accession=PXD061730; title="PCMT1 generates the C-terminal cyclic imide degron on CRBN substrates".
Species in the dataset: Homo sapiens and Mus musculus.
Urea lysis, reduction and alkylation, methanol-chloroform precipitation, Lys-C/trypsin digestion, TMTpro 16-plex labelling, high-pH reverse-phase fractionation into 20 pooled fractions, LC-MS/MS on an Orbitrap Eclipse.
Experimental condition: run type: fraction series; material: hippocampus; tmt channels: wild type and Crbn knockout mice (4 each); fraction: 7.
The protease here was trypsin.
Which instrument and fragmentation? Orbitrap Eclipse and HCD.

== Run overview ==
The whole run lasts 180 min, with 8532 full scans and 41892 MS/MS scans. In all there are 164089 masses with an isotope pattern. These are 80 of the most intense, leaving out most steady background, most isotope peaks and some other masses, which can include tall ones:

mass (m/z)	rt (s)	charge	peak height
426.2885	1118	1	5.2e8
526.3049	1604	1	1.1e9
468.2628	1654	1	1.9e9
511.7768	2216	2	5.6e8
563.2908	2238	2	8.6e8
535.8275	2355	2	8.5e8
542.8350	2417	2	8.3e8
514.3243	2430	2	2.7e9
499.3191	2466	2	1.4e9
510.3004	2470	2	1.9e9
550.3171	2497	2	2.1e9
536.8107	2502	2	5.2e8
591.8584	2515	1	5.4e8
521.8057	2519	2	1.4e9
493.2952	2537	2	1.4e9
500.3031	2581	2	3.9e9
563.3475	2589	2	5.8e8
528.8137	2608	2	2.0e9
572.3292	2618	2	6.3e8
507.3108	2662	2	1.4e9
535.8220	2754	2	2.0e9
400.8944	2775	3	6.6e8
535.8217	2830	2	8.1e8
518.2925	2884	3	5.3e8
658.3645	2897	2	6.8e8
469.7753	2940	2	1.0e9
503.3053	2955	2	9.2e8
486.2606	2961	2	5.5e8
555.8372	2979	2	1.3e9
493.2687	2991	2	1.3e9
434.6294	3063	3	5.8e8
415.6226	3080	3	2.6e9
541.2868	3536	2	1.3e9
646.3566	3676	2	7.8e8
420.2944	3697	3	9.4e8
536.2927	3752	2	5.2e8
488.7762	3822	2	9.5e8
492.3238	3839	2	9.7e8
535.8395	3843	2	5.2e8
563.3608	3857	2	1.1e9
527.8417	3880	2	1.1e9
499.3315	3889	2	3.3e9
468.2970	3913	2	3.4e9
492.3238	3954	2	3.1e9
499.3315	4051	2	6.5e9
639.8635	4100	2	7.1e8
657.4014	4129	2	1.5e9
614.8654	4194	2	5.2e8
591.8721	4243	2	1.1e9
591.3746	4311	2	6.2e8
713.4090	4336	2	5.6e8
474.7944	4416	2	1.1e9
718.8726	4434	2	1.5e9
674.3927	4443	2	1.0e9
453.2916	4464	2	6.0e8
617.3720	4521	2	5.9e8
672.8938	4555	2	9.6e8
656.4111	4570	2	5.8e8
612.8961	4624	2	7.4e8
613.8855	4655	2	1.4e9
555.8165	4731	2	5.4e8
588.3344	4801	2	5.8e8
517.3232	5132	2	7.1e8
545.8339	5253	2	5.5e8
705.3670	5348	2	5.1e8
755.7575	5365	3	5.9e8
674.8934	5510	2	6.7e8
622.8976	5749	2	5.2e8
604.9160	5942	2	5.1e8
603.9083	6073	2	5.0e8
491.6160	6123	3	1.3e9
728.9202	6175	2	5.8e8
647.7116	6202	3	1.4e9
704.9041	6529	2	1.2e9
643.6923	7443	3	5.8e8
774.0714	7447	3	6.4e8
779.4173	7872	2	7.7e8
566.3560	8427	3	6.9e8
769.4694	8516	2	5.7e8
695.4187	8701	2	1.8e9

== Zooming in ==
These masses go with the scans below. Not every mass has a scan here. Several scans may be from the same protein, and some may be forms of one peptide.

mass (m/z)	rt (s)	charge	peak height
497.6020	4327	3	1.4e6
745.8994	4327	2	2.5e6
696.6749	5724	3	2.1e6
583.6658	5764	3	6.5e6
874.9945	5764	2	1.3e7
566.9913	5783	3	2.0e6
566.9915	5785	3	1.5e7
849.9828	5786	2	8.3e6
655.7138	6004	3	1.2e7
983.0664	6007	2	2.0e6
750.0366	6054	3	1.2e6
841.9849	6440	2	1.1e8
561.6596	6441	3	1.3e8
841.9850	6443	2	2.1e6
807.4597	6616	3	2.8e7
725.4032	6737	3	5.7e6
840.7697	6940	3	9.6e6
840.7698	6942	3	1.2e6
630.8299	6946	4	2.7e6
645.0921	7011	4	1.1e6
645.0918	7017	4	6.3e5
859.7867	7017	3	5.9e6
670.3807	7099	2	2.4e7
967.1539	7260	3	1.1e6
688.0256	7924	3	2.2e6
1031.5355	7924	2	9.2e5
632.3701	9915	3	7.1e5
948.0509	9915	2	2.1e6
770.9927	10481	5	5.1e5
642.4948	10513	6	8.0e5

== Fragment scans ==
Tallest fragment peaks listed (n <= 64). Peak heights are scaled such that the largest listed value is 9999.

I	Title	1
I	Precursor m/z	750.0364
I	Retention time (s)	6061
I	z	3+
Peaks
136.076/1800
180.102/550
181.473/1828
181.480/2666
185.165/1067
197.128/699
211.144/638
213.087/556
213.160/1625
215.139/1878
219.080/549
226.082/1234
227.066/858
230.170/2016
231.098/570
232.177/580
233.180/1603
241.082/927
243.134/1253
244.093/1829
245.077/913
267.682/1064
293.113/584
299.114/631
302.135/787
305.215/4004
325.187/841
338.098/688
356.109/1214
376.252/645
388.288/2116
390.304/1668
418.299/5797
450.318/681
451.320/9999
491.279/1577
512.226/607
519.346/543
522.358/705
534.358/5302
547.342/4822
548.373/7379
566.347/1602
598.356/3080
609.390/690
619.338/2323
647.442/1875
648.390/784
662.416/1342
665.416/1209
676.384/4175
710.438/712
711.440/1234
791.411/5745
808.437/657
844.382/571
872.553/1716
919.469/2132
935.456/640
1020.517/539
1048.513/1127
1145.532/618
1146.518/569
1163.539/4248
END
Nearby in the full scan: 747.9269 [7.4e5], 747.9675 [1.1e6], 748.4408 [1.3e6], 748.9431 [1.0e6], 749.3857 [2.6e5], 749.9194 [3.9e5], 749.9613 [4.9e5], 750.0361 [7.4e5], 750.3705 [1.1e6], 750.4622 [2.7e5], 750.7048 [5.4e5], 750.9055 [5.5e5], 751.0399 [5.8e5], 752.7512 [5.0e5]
Annotated peaks: 451.320 = y1; 418.299 = b1; 791.411 = b4; 534.358 = y2-CH4SO; 547.342 = b2; 1163.539 = b7; 676.384 = b3; 305.215 = tag ion; 598.356 = y2; 919.469 = b5; 215.139 = internal-EL-CO; 647.442 = y3-CH4SO; 244.093 = internal-DQ; 390.304 = a1; 243.134 = internal-EL; 711.440 = y3; 1048.513 = b6; 245.077 = internal-ED; 227.066 = internal-ED-H2O; 648.390 = a3; 1145.532 = b7-H2O; 1146.518 = b7-NH3; 519.346 = a2; 1020.517 = a6
Call: [+304.2071]-LEEDQEDMNELM[+15.9949]K[+304.2071]
Certainty: 99%

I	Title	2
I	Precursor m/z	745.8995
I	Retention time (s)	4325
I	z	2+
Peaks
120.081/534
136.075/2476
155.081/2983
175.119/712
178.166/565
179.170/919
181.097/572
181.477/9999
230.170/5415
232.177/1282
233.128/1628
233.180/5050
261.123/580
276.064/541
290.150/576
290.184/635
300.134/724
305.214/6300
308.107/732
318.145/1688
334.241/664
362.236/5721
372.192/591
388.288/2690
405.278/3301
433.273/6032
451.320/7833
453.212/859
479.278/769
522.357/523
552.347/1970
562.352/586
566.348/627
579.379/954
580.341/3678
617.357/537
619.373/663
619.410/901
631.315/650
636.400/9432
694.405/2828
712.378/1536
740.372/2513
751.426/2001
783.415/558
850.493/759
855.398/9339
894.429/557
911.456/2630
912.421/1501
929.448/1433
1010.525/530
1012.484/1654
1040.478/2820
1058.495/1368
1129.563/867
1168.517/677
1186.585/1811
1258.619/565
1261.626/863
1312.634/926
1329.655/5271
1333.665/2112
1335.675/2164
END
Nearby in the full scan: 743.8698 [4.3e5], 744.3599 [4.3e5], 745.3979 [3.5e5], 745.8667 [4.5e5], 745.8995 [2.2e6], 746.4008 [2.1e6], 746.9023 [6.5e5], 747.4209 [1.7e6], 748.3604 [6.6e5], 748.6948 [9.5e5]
Annotated peaks: 636.400 = y3; 855.398 = b5; 451.320 = y1; 305.214 = tag ion; 433.273 = b2; 362.236 = b1; 580.341 = b3; 405.278 = a2; 1040.478 = b7; 911.456 = y5; 740.372 = b4; 751.426 = y4; 552.347 = a3; 1012.484 = a7; 712.378 = a4; 912.421 = b6; 579.379 = y2; 1129.563 = y7; 308.107 = internal-FC[+57.0215]; 334.241 = a1; 619.373 = y3-NH3; 562.352 = y2-NH3; 894.429 = y5-NH3; 276.064 = internal-C[+57.0215]N[+0.9840]; 120.081 = immonium F
Call: [+304.2071]-GAFC[+57.0215]N[+0.9840]GQK[+304.2071]
Certainty: 99%

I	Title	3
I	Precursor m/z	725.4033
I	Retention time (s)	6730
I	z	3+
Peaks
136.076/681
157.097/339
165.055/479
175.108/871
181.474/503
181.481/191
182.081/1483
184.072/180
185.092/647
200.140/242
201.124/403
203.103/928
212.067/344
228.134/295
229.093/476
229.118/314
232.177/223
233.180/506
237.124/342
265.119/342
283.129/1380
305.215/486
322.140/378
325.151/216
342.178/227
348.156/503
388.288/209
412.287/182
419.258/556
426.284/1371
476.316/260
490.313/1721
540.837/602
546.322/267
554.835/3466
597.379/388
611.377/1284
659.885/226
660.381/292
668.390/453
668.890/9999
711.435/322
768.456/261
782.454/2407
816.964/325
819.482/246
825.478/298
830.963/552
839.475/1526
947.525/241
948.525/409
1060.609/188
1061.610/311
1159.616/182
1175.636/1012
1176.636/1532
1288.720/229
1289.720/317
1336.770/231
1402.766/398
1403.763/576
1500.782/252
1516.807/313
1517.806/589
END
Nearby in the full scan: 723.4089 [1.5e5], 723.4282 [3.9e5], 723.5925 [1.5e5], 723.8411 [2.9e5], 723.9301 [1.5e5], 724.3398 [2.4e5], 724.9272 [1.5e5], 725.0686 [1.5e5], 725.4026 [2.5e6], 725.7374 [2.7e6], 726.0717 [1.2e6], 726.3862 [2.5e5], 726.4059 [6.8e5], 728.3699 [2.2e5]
Annotated peaks: 668.890 = b6^2; 554.835 = b4^2; 782.454 = b8^2; 490.313 = b3^2; 839.475 = b9^2; 182.081 = y1; 283.129 = y2; 426.284 = b2^2; 611.377 = b5^2; 203.103 = internal-TT; 175.108 = internal-TT-CO; 136.076 = immonium Y; 185.092 = internal-TT-H2O; 419.258 = b1; 830.963 = b9-NH3^2; 305.215 = tag ion; 229.093 = internal-NN; 201.124 = internal-LD-CO; 265.119 = y2-H2O; 229.118 = internal-LD; 228.134 = internal-IN; 660.381 = b6-NH3^2; 546.322 = b4-NH3^2; 200.140 = internal-IN-CO; 1336.770 = b6; 342.178 = internal-INN; 659.885 = b6-H2O^2
Call: [+304.2071]-NK[+304.2071]QELDINNITTY
Certainty: 99%

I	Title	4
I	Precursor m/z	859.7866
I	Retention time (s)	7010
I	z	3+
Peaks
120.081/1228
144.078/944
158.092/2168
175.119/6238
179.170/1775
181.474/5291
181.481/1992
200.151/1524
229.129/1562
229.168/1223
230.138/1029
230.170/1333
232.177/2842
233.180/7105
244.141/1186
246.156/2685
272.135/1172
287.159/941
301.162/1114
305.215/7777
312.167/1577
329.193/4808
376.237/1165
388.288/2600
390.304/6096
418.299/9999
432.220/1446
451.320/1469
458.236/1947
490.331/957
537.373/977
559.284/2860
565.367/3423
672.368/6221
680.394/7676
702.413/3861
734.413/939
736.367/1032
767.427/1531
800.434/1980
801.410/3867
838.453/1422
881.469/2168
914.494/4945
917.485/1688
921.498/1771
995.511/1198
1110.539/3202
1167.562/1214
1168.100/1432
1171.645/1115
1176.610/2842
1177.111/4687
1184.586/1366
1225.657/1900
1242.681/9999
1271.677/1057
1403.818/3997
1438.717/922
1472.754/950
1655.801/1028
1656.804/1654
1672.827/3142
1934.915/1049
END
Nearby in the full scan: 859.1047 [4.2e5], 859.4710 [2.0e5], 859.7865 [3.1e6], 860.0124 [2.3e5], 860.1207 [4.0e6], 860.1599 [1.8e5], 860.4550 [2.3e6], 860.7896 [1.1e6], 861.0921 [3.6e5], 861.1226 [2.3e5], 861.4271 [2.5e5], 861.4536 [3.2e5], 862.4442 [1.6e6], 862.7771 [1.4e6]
Annotated peaks: 418.299 = b1; 305.215 = tag ion; 680.394 = b3; 175.119 = y1; 672.368 = y6-CH4SO; 390.304 = a1; 914.494 = y8-CH4SO; 329.193 = y3-CH4SO; 1403.818 = y10-CH4SO; 801.410 = y7-CH4SO; 702.413 = y10-CH4SO^2; 565.367 = b2; 1110.539 = b7; 559.284 = y5-CH4SO; 246.156 = y2; 158.092 = y1-NH3; 881.469 = b5; 800.434 = b9^2; 458.236 = y4-CH4SO; 921.498 = b11^2; 229.129 = y2-NH3; 767.427 = b4; 838.453 = precursor-CH4SO^3; 120.081 = immonium F; 1167.562 = b8; 995.511 = b6; 736.367 = y6; 537.373 = a2; 734.413 = y10^2
Call: [+304.2071]-LFDSNNDGK[+304.2071]LELTEM[+15.9949]AR
Certainty: 99%

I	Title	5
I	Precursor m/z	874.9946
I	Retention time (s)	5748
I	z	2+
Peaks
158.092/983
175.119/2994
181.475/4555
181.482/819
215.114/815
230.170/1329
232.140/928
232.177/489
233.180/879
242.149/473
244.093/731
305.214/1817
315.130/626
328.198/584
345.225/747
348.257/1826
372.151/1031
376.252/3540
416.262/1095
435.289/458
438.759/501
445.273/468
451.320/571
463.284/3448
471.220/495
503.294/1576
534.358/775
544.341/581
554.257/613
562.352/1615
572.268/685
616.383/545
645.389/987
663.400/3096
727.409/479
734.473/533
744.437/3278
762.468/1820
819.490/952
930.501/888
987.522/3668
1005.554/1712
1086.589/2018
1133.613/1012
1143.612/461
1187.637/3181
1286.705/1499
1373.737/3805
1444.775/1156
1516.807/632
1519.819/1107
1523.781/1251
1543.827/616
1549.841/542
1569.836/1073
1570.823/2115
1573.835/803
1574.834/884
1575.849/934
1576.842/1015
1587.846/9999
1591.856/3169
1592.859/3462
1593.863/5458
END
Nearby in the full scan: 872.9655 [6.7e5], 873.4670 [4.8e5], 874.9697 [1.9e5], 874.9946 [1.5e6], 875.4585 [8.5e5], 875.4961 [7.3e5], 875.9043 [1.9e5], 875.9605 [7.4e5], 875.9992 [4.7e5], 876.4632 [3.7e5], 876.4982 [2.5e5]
Annotated peaks: 1373.737 = y14; 987.522 = y10; 376.252 = b1; 463.284 = b2; 744.437 = y7; 1187.637 = y12; 663.400 = b4; 175.119 = y1; 1086.589 = y11; 348.257 = a1; 762.468 = b5; 305.214 = tag ion; 1005.554 = b8; 562.352 = b3; 503.294 = y5; 1286.705 = y13; 416.262 = y4; 372.151 = internal-GGEQ; 1133.613 = b9; 645.389 = b4-H2O; 158.092 = y1-NH3; 819.490 = b6; 232.140 = y2; 930.501 = y9; 215.114 = y2-NH3; 534.358 = a3; 345.225 = y3; 244.093 = internal-GGE; 315.130 = internal-GEQ; 328.198 = y3-NH3; 544.341 = b3-H2O; 616.383 = y6; 734.473 = a5; 727.409 = y7-NH3; 242.149 = internal-QI; 445.273 = b2-H2O; 435.289 = a2
Call: [+304.2071]-ASVTVGGEQISAIGR
Certainty: 99%

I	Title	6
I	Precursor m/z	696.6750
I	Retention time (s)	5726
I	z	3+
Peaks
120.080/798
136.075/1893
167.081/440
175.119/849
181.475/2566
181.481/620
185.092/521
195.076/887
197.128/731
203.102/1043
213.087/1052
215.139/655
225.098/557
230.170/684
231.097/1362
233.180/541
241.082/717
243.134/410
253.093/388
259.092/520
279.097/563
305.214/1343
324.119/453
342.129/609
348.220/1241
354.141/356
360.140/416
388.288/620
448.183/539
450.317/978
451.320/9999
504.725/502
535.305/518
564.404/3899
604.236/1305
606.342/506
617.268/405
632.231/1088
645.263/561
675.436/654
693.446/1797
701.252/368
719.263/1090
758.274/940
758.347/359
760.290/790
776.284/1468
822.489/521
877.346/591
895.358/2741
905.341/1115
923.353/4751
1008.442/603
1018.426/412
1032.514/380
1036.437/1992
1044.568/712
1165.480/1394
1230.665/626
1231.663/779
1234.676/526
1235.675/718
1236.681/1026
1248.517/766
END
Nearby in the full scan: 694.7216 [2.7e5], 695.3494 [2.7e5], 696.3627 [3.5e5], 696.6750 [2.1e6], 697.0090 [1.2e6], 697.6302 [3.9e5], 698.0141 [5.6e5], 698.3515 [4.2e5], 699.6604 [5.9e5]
Annotated peaks: 451.320 = y1; 923.353 = b8; 564.404 = y2; 895.358 = a8; 1036.437 = b9; 136.075 = immonium Y; 693.446 = y3; 776.284 = b7; 1165.480 = b10; 231.097 = internal-ET; 305.214 = tag ion; 604.236 = a5; 905.341 = b8-H2O; 719.263 = b6; 632.231 = b5; 213.087 = internal-ET-H2O; 203.102 = internal-ET-CO; 758.274 = b7-H2O; 120.080 = immonium F; 1248.517 = b11-H2O; 241.082 = internal-EE-H2O; 215.139 = internal-IE-CO; 675.436 = y3-H2O; 342.129 = internal-ETE-H2O; 1008.442 = a9; 279.097 = b2; 225.098 = internal-HS; 822.489 = y4; 259.092 = internal-EE; 360.140 = internal-ETE; 1018.426 = b9-H2O; 243.134 = internal-IE; 253.093 = internal-DH; 701.252 = b6-H2O; 354.141 = internal-TDH
Call: YDTDHSGFIETEELK[+304.2071]
Certainty: 99%

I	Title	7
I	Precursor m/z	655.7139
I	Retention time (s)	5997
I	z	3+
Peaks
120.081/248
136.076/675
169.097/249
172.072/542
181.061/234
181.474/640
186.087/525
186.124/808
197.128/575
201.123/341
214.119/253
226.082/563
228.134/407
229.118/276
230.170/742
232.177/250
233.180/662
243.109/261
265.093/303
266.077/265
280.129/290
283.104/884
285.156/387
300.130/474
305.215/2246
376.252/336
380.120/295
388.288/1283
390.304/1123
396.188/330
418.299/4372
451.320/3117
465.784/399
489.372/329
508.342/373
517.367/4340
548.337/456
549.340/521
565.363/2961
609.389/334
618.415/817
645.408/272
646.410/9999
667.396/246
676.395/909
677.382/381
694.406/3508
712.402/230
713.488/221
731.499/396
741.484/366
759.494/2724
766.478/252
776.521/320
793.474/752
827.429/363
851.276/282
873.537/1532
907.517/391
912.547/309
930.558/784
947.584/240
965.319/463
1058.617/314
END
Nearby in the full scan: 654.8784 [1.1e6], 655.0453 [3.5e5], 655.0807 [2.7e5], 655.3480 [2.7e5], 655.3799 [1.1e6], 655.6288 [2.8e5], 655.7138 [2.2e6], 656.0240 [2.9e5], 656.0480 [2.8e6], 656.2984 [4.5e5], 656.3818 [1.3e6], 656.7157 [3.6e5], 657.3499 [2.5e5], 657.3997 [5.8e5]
Annotated peaks: 646.410 = b3; 418.299 = b1; 517.367 = b2; 694.406 = y3; 451.320 = y1; 565.363 = y2; 759.494 = b4; 305.215 = tag ion; 873.537 = b5; 390.304 = a1; 676.395 = y3-H2O; 618.415 = a3; 186.124 = internal-NV-CO; 930.558 = b6; 793.474 = y4; 172.072 = internal-NG; 186.087 = internal-GQ; 300.130 = internal-NGQ; 548.337 = y2-NH3; 228.134 = internal-IN; 731.499 = a4; 907.517 = y5; 285.156 = internal-ING; 677.382 = y3-NH3; 741.484 = b4-H2O; 201.123 = internal-VE-CO; 489.372 = a2; 1058.617 = b7; 912.547 = b6-H2O; 229.118 = internal-VE; 243.109 = internal-QN; 214.119 = internal-NV
Call: [+304.2071]-LVEINGQNVENK[+304.2071]
Certainty: 99%

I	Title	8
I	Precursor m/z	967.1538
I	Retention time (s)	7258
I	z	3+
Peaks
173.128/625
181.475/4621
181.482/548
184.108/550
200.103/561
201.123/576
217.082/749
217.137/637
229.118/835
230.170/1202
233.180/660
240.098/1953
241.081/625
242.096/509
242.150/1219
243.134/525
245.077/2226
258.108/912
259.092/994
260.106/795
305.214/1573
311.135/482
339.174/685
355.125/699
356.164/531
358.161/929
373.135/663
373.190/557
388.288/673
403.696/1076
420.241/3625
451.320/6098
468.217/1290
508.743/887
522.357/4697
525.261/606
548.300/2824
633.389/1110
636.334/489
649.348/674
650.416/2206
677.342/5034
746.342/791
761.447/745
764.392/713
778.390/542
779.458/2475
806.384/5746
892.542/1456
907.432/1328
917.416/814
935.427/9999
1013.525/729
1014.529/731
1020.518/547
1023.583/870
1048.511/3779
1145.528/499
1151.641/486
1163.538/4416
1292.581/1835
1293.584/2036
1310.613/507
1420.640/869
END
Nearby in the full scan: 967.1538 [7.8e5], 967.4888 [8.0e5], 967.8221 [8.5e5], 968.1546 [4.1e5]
Annotated peaks: 935.427 = b5; 451.320 = y1; 806.384 = b4; 677.342 = b3; 522.357 = y2; 1163.538 = b7; 1048.511 = b6; 420.241 = b1; 548.300 = b2; 779.458 = y4; 245.077 = internal-DE; 650.416 = y3; 1293.584 = b8+i; 240.098 = internal-QE-H2O; 1292.581 = b8; 305.214 = tag ion; 892.542 = y5; 907.432 = a5; 242.150 = internal-IQ; 633.389 = y3-NH3; 259.092 = internal-EE; 358.161 = internal-ELD; 258.108 = internal-QE; 1023.583 = y6; 1420.640 = b9; 229.118 = internal-LD; 917.416 = b5-H2O; 260.106 = internal-QM; 217.082 = internal-DE-CO; 761.447 = y4-H2O; 355.125 = internal-DEQ-H2O; 649.348 = a3; 373.135 = internal-DEQ; 173.128 = internal-SI-CO; 241.081 = internal-EE-H2O; 201.123 = internal-SI; 200.103 = internal-QA; 373.190 = internal-IQM; 1020.518 = a6; 778.390 = a4; 243.134 = internal-EL; 1145.528 = b7-H2O; 1151.641 = y7
Call: [+304.2071]-DQEEELDEQAGSIQMLEQAK[+304.2071]
Certainty: 99%

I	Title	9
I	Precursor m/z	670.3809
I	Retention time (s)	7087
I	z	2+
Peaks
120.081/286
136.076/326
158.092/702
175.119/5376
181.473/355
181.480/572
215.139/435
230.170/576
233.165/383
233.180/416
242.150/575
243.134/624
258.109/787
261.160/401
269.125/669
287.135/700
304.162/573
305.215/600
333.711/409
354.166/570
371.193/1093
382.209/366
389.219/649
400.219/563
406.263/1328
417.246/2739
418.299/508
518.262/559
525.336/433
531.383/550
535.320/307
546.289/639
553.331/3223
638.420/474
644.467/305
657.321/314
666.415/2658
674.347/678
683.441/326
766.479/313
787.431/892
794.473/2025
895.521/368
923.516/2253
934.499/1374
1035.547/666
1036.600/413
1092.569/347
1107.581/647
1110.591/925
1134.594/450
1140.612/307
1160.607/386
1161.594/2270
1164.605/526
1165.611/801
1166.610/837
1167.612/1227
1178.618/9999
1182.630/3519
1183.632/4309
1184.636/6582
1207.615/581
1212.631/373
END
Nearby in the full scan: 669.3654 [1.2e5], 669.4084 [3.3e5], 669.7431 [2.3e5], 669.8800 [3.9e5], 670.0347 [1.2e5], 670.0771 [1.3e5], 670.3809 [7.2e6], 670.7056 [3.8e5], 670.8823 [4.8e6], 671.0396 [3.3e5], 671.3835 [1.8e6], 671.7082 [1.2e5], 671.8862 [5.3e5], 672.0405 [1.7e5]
Annotated peaks: 175.119 = y1; 553.331 = b2; 417.246 = y3; 666.415 = b3; 923.516 = b5; 794.473 = b4; 934.499 = y7; 406.263 = b1; 371.193 = internal-LQE; 787.431 = y6; 158.092 = y1-NH3; 287.135 = y2-NH3; 674.347 = y5; 389.219 = internal-FLQ; 546.289 = y4; 305.215 = tag ion; 304.162 = y2; 400.219 = y3-NH3; 518.262 = internal-FLQE; 638.420 = a3; 525.336 = a2; 1036.600 = b6; 895.521 = a5; 657.321 = y5-NH3; 766.479 = a4; 535.320 = b2-H2O; 120.081 = immonium F
Call: [+304.2071]-TFLQELER
Certainty: 99%

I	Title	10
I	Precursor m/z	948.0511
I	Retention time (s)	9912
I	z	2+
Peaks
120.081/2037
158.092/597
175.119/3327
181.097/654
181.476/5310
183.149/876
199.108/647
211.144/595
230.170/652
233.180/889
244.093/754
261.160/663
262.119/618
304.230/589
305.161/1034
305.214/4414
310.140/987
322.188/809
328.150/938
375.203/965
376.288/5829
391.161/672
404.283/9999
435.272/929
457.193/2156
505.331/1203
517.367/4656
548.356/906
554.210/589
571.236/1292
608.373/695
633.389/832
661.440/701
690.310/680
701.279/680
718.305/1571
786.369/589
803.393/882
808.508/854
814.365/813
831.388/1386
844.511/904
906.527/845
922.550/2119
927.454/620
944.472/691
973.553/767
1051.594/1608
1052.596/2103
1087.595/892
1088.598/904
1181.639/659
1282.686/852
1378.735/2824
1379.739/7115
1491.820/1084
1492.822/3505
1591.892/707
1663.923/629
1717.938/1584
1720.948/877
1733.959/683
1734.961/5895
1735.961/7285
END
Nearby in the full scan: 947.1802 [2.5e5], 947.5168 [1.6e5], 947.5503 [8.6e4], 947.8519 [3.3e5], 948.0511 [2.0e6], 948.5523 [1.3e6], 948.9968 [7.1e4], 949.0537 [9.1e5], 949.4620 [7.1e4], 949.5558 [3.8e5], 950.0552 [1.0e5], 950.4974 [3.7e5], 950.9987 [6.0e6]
Annotated peaks: 404.283 = b1; 376.288 = a1; 517.367 = b2; 305.214 = tag ion; 175.119 = y1; 1378.735 = y11; 457.193 = internal-PTEE; 922.550 = y7; 1052.596 = y8+i; 120.081 = immonium F; 1051.594 = y8; 718.305 = internal-PTEENF; 571.236 = internal-PTEEN; 1491.820 = y12; 305.161 = y2-NH3; 310.140 = internal-PTE-H2O; 375.203 = internal-NFL; 328.150 = internal-PTE; 435.272 = y3; 548.356 = y4; 844.511 = b5; 1088.598 = b7+i; 1087.595 = b7; 808.508 = y6; 322.188 = y2; 973.553 = b6; 661.440 = y5; 391.161 = internal-ENF; 158.092 = y1-NH3
Call: [+304.2071]-VLPTEENFLLLFR
Certainty: 99%

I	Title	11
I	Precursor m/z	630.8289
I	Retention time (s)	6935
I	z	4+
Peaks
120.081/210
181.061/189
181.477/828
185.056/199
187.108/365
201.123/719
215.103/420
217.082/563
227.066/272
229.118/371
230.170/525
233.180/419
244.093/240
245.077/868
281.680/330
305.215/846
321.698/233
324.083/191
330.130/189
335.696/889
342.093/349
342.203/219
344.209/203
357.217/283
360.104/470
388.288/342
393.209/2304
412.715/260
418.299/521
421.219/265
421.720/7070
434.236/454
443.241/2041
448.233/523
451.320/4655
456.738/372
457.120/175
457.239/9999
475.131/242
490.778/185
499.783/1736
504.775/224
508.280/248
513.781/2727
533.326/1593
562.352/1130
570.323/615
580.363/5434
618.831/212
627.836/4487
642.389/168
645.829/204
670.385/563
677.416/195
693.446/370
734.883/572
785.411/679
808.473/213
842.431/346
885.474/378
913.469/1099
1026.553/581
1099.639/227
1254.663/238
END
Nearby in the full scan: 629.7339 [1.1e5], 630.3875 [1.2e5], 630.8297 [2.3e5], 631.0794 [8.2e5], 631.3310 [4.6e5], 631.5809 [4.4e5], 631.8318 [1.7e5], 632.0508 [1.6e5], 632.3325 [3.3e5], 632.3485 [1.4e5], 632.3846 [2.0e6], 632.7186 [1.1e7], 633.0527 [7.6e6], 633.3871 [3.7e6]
Annotated peaks: 457.239 = b6^2; 421.720 = b5^2; 580.363 = y2; 451.320 = y1; 627.836 = b9^2; 513.781 = b7^2; 393.209 = b4^2; 533.326 = b2; 562.352 = y2-H2O; 913.469 = b6; 335.696 = b3^2; 245.077 = internal-DE; 305.215 = tag ion; 201.123 = internal-LD-CO; 785.411 = b4; 570.323 = b8^2; 1026.553 = b7; 734.883 = b11^2; 670.385 = b3; 217.082 = internal-DE-CO; 448.233 = b6-H2O^2; 418.299 = b1; 360.104 = internal-DED; 215.103 = internal-DV; 885.474 = a6; 229.118 = internal-LD; 693.446 = y3; 187.108 = internal-DV-CO; 342.093 = internal-DED-H2O; 842.431 = b5; 281.680 = y2-H2O^2; 227.066 = internal-DE-H2O; 412.715 = b5-H2O^2; 475.131 = internal-DEDD; 244.093 = internal-DGA; 1254.663 = b9; 504.775 = b7-H2O^2; 342.203 = internal-ILD; 808.473 = y4; 618.831 = b9-H2O^2; 330.130 = internal-DVD; 642.389 = a3
Call: [+304.2071]-LDHDGAILDVDEDDIEK[+304.2071]
Certainty: 99%

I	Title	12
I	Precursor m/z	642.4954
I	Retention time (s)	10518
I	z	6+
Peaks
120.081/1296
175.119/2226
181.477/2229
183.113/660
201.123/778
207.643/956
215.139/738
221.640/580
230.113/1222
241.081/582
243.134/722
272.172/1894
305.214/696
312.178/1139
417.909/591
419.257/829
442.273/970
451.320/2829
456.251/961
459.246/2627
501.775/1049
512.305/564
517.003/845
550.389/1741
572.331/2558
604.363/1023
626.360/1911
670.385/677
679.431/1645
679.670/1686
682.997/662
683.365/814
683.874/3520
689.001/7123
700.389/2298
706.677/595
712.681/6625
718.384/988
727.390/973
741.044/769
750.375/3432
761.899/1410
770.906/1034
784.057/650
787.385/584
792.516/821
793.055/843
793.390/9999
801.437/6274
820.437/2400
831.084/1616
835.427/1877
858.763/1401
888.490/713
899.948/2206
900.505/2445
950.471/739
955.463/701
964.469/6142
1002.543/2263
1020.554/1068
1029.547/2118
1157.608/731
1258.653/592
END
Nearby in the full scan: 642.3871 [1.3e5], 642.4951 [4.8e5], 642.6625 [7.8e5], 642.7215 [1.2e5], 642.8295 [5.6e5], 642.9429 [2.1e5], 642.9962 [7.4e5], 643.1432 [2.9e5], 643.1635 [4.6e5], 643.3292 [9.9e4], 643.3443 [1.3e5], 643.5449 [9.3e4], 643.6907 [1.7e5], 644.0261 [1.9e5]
Annotated peaks: 793.390 = b18^3; 689.001 = b15^3; 712.681 = b16^3; 801.437 = y6; 964.469 = b14^2; 683.874 = b9^2; 750.375 = b17^3; 459.246 = y3; 572.331 = y4; 900.505 = y7; 700.389 = y5; 175.119 = y1; 899.948 = b13^2; 1029.547 = y8; 626.360 = b8^2; 835.427 = b12^2; 831.084 = b19^3; 761.899 = b11-H2O^2; 120.081 = immonium F; 230.113 = internal-TQ; 312.178 = y2; 770.906 = b11^2; 718.384 = b10-H2O^2; 727.390 = b10^2; 442.273 = b1; 456.251 = b9^3; 683.365 = y5-NH3; 201.123 = internal-VT; 215.139 = internal-TL; 1157.608 = y9; 243.134 = internal-IE; 955.463 = b14-H2O^2; 305.214 = tag ion; 183.113 = internal-VT-H2O; 1258.653 = y10; 417.909 = b8^3; 221.640 = b1^2; 512.305 = b6^2
Call: [+304.2071]-HLNRPTLDDSSEEEHAIEITTQEVTQLFHR
Certainty: 99%

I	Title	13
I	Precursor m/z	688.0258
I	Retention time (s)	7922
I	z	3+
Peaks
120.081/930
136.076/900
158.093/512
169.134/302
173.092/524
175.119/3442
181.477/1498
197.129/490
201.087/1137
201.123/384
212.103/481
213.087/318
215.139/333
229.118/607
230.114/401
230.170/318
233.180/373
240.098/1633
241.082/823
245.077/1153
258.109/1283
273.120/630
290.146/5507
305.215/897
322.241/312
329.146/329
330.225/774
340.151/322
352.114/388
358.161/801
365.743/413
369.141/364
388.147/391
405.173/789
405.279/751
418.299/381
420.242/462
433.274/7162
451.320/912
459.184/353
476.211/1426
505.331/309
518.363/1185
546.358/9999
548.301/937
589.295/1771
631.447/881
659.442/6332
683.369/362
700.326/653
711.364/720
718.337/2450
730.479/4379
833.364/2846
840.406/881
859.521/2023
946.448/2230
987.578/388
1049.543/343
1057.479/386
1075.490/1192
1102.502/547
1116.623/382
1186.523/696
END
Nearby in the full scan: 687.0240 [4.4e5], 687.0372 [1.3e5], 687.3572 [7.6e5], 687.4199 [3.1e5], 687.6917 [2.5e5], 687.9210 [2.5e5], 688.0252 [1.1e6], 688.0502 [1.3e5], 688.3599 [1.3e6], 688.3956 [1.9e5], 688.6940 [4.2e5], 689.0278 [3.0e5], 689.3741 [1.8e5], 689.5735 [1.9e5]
Annotated peaks: 546.358 = b2; 433.274 = b1; 659.442 = b3; 290.146 = y2; 730.479 = b4; 175.119 = y1; 833.364 = y7; 718.337 = y6; 946.448 = y8; 859.521 = b5; 589.295 = y5; 240.098 = internal-EQ-H2O; 476.211 = y4; 258.109 = internal-EQ; 1075.490 = y9; 518.363 = a2; 245.077 = internal-DE; 201.087 = internal-AE; 305.215 = tag ion; 631.447 = a3; 358.161 = internal-ELD; 405.173 = y3; 405.279 = a1; 1186.523 = y10-NH3; 700.326 = y6-H2O; 273.120 = y2-NH3; 229.118 = internal-LD; 173.092 = internal-AE-CO; 158.093 = y1-NH3; 230.114 = internal-EQ-CO; 388.147 = y3-NH3; 987.578 = b6; 1057.479 = y9-H2O; 201.123 = internal-LD-CO; 1116.623 = b7; 459.184 = y4-NH3; 329.146 = internal-AEQ; 340.151 = internal-ELD-H2O
Call: [+304.2071]-QLLAEQELDELADDR
Certainty: 99%

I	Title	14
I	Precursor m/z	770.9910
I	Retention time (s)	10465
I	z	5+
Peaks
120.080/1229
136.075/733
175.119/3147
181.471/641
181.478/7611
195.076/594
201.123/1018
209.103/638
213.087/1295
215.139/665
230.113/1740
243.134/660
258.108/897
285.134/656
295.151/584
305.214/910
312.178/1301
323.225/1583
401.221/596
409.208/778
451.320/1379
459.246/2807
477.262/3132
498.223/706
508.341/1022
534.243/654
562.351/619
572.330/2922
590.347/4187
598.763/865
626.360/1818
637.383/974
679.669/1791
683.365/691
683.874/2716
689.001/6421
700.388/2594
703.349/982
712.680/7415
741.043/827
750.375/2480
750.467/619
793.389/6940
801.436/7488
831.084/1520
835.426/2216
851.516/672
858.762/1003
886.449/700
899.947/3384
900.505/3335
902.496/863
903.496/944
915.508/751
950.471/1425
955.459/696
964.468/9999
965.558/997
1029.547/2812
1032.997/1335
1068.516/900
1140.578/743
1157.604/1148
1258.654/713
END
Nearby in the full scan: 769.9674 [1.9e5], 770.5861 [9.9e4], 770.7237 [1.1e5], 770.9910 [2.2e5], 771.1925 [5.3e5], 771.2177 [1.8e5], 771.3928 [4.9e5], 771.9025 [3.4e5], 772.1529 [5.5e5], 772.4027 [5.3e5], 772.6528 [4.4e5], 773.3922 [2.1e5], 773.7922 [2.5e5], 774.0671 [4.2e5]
Annotated peaks: 964.468 = b14^2; 801.436 = y6; 712.680 = b16^3; 793.389 = b18^3; 689.001 = b15^3; 899.947 = b13^2; 900.505 = y7; 175.119 = y1; 572.330 = y4; 1029.547 = y8; 459.246 = y3; 683.874 = b9^2; 700.388 = y5; 750.375 = b17^3; 835.426 = b12^2; 626.360 = b8^2; 230.113 = internal-TQ; 831.084 = b19^3; 1032.997 = b15^2; 312.178 = y2; 120.080 = immonium F; 1157.604 = y9; 201.123 = internal-VT; 305.214 = tag ion; 1068.516 = b16^2; 258.108 = internal-QE; 1140.578 = y9-NH3; 1258.654 = y10; 955.459 = b14-H2O^2; 683.365 = y5-NH3; 215.139 = internal-TL; 243.134 = internal-IE; 285.134 = internal-FH; 209.103 = internal-HA; 401.221 = y6^2; 295.151 = y2-NH3
Call: [+304.2071]-HLNRPTLDDSSEEEHAIEITTQEVTQLFHR via the M+1 peak
Certainty: 99%

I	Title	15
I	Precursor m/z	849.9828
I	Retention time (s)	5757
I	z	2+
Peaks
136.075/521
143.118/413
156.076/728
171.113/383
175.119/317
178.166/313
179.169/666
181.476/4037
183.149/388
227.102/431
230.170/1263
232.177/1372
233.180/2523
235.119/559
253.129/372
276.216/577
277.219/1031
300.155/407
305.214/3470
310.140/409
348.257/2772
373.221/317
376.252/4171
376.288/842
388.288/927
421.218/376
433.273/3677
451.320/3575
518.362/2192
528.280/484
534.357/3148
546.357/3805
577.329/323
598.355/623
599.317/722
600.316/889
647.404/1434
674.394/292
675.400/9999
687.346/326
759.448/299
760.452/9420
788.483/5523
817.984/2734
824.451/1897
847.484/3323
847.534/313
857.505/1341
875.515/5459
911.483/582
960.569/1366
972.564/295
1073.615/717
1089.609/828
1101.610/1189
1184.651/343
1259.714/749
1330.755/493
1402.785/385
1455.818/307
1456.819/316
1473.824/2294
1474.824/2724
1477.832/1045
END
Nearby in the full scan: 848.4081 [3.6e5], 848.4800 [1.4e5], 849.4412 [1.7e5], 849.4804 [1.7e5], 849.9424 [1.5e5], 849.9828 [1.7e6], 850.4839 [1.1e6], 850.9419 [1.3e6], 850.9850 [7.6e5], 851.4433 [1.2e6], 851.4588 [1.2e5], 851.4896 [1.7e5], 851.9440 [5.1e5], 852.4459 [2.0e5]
Annotated peaks: 675.400 = b4; 760.452 = y4-CH4SO; 788.483 = b5; 875.515 = b6; 376.252 = b1; 546.357 = b3; 433.273 = b2; 451.320 = y1; 305.214 = tag ion; 847.484 = y5-CH4SO; 534.357 = y2-CH4SO; 348.257 = a1; 817.984 = precursor-CH4SO^2; 518.362 = a3; 824.451 = y4; 647.404 = a4; 960.569 = y6-CH4SO; 857.505 = b6-H2O; 1101.610 = b8; 1089.609 = y7-CH4SO; 1259.714 = y9-CH4SO; 1073.615 = a8; 598.355 = y2; 911.483 = y5; 227.102 = internal-PE; 143.118 = internal-GL-CO; 300.155 = internal-GLE; 171.113 = internal-GL; 1184.651 = b9-CH4SO; 972.564 = b7
Call: [+304.2071]-AGLELSPEM[+15.9949]K[+304.2071]
Certainty: 99%

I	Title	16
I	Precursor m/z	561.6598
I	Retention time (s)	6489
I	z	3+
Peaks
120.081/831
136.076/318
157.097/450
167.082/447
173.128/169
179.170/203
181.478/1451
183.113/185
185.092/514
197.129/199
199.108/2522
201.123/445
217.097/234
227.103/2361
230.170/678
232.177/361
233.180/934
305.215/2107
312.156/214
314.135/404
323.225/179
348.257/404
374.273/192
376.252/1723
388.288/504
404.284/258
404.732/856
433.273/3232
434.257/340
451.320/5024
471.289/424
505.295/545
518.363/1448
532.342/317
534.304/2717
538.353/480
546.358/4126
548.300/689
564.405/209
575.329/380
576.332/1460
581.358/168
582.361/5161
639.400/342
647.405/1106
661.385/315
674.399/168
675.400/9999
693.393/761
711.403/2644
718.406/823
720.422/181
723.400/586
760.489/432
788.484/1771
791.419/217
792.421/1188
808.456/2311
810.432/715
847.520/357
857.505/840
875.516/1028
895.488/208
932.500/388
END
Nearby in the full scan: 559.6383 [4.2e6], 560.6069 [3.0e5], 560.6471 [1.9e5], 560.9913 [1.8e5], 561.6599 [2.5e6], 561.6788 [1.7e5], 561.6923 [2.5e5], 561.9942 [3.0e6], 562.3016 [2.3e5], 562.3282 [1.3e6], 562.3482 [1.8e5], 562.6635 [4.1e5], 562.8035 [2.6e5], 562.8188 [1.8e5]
Compared with scan 15, this peptide measures about 15.99 Da lighter. Recurring here: that scan's b1, b2, b3, b4, b5, b6 and y1. Shifted by that mass: scan 15's y2 to 582.361, y4 to 808.456, y5 to 895.488.
Annotated peaks: 675.400 = b4; 582.361 = y2; 451.320 = y1; 546.358 = b3; 433.273 = b2; 711.403 = y3; 199.108 = internal-PE-CO; 227.103 = internal-PE; 808.456 = y4; 305.215 = tag ion; 788.484 = b5; 376.252 = b1; 518.363 = a3; 647.405 = a4; 875.516 = b6; 404.732 = y4^2; 857.505 = b6-H2O; 693.393 = y3-H2O; 185.092 = internal-SP; 157.097 = internal-SP-CO; 167.082 = internal-SP-H2O; 201.123 = internal-LS; 760.489 = a5; 314.135 = internal-SPE; 348.257 = a1; 847.520 = a6; 895.488 = y5; 183.113 = internal-LS-H2O; 173.128 = internal-LS-CO
Call: [+304.2071]-AGLELSPEMK[+304.2071]
Certainty: 99%

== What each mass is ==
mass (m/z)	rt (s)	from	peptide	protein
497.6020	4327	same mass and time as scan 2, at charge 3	[+304.2071]-GAFC[+57.0215]N[+0.9840]GQK[+304.2071]	Impa1
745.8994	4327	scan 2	[+304.2071]-GAFC[+57.0215]N[+0.9840]GQK[+304.2071]	Impa1
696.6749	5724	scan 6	YDTDHSGFIETEELK[+304.2071]	Calb1
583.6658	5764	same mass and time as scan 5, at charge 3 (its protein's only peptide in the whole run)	[+304.2071]-ASVTVGGEQISAIGR	Dtd1 (rests on one peptide)
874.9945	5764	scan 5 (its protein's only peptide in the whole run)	[+304.2071]-ASVTVGGEQISAIGR	Dtd1 (rests on one peptide)
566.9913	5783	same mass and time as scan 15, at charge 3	[+304.2071]-AGLELSPEM[+15.9949]K[+304.2071]	Calb1
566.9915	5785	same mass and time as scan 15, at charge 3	[+304.2071]-AGLELSPEM[+15.9949]K[+304.2071]	Calb1
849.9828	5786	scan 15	[+304.2071]-AGLELSPEM[+15.9949]K[+304.2071]	Calb1
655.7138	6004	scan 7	[+304.2071]-LVEINGQNVENK[+304.2071]	Myo18a
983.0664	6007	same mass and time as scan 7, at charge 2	[+304.2071]-LVEINGQNVENK[+304.2071]	Myo18a
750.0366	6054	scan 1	[+304.2071]-LEEDQEDMNELM[+15.9949]K[+304.2071]	Myo18a
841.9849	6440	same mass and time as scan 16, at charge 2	[+304.2071]-AGLELSPEMK[+304.2071]	Calb1
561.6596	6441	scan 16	[+304.2071]-AGLELSPEMK[+304.2071]	Calb1
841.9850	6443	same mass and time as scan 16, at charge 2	[+304.2071]-AGLELSPEMK[+304.2071]	Calb1
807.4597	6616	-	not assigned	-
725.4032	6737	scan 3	[+304.2071]-NK[+304.2071]QELDINNITTY	Calb1
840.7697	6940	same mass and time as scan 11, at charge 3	[+304.2071]-LDHDGAILDVDEDDIEK[+304.2071]	Myo18a
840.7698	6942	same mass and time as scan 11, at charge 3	[+304.2071]-LDHDGAILDVDEDDIEK[+304.2071]	Myo18a
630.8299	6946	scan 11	[+304.2071]-LDHDGAILDVDEDDIEK[+304.2071]	Myo18a
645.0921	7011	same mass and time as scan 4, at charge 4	[+304.2071]-LFDSNNDGK[+304.2071]LELTEM[+15.9949]AR	Calb1
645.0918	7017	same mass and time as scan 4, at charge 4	[+304.2071]-LFDSNNDGK[+304.2071]LELTEM[+15.9949]AR	Calb1
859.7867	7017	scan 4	[+304.2071]-LFDSNNDGK[+304.2071]LELTEM[+15.9949]AR	Calb1
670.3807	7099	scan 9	[+304.2071]-TFLQELER	Myo18a
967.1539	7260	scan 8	[+304.2071]-DQEEELDEQAGSIQMLEQAK[+304.2071]	Myo18a
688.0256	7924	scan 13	[+304.2071]-QLLAEQELDELADDR	Stx16
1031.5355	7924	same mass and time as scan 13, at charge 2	[+304.2071]-QLLAEQELDELADDR	Stx16
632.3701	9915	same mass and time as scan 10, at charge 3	[+304.2071]-VLPTEENFLLLFR	Calb1
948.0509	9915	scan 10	[+304.2071]-VLPTEENFLLLFR	Calb1
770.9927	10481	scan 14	[+304.2071]-HLNRPTLDDSSEEEHAIEITTQEVTQLFHR via the M+1 peak	Stx16
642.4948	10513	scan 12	[+304.2071]-HLNRPTLDDSSEEEHAIEITTQEVTQLFHR	Stx16

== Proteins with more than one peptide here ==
- Scans 1, 7, 8, 9 and 11: 5 peptides of Unconventional myosin-XVIIIa (Myo18a, Q9JMH9). These scans cover residues 276-287, 382-398, 825-832, 1549-1568 and 1744-1756 of its 2050 residues.
- Scans 3, 4, 6, 10, 15 and 16: 5 peptides of Calbindin (Calb1, P12658). These scans cover residues 50-59, 81-93, 110-124, 153-169 and 222-234 of its 261 residues.
- Scans 12, 13 and 14: 2 peptides of Syntaxin-16 (Stx16, Q0VGN4). These scans cover residues 21-35 and 88-117 of its 308 residues.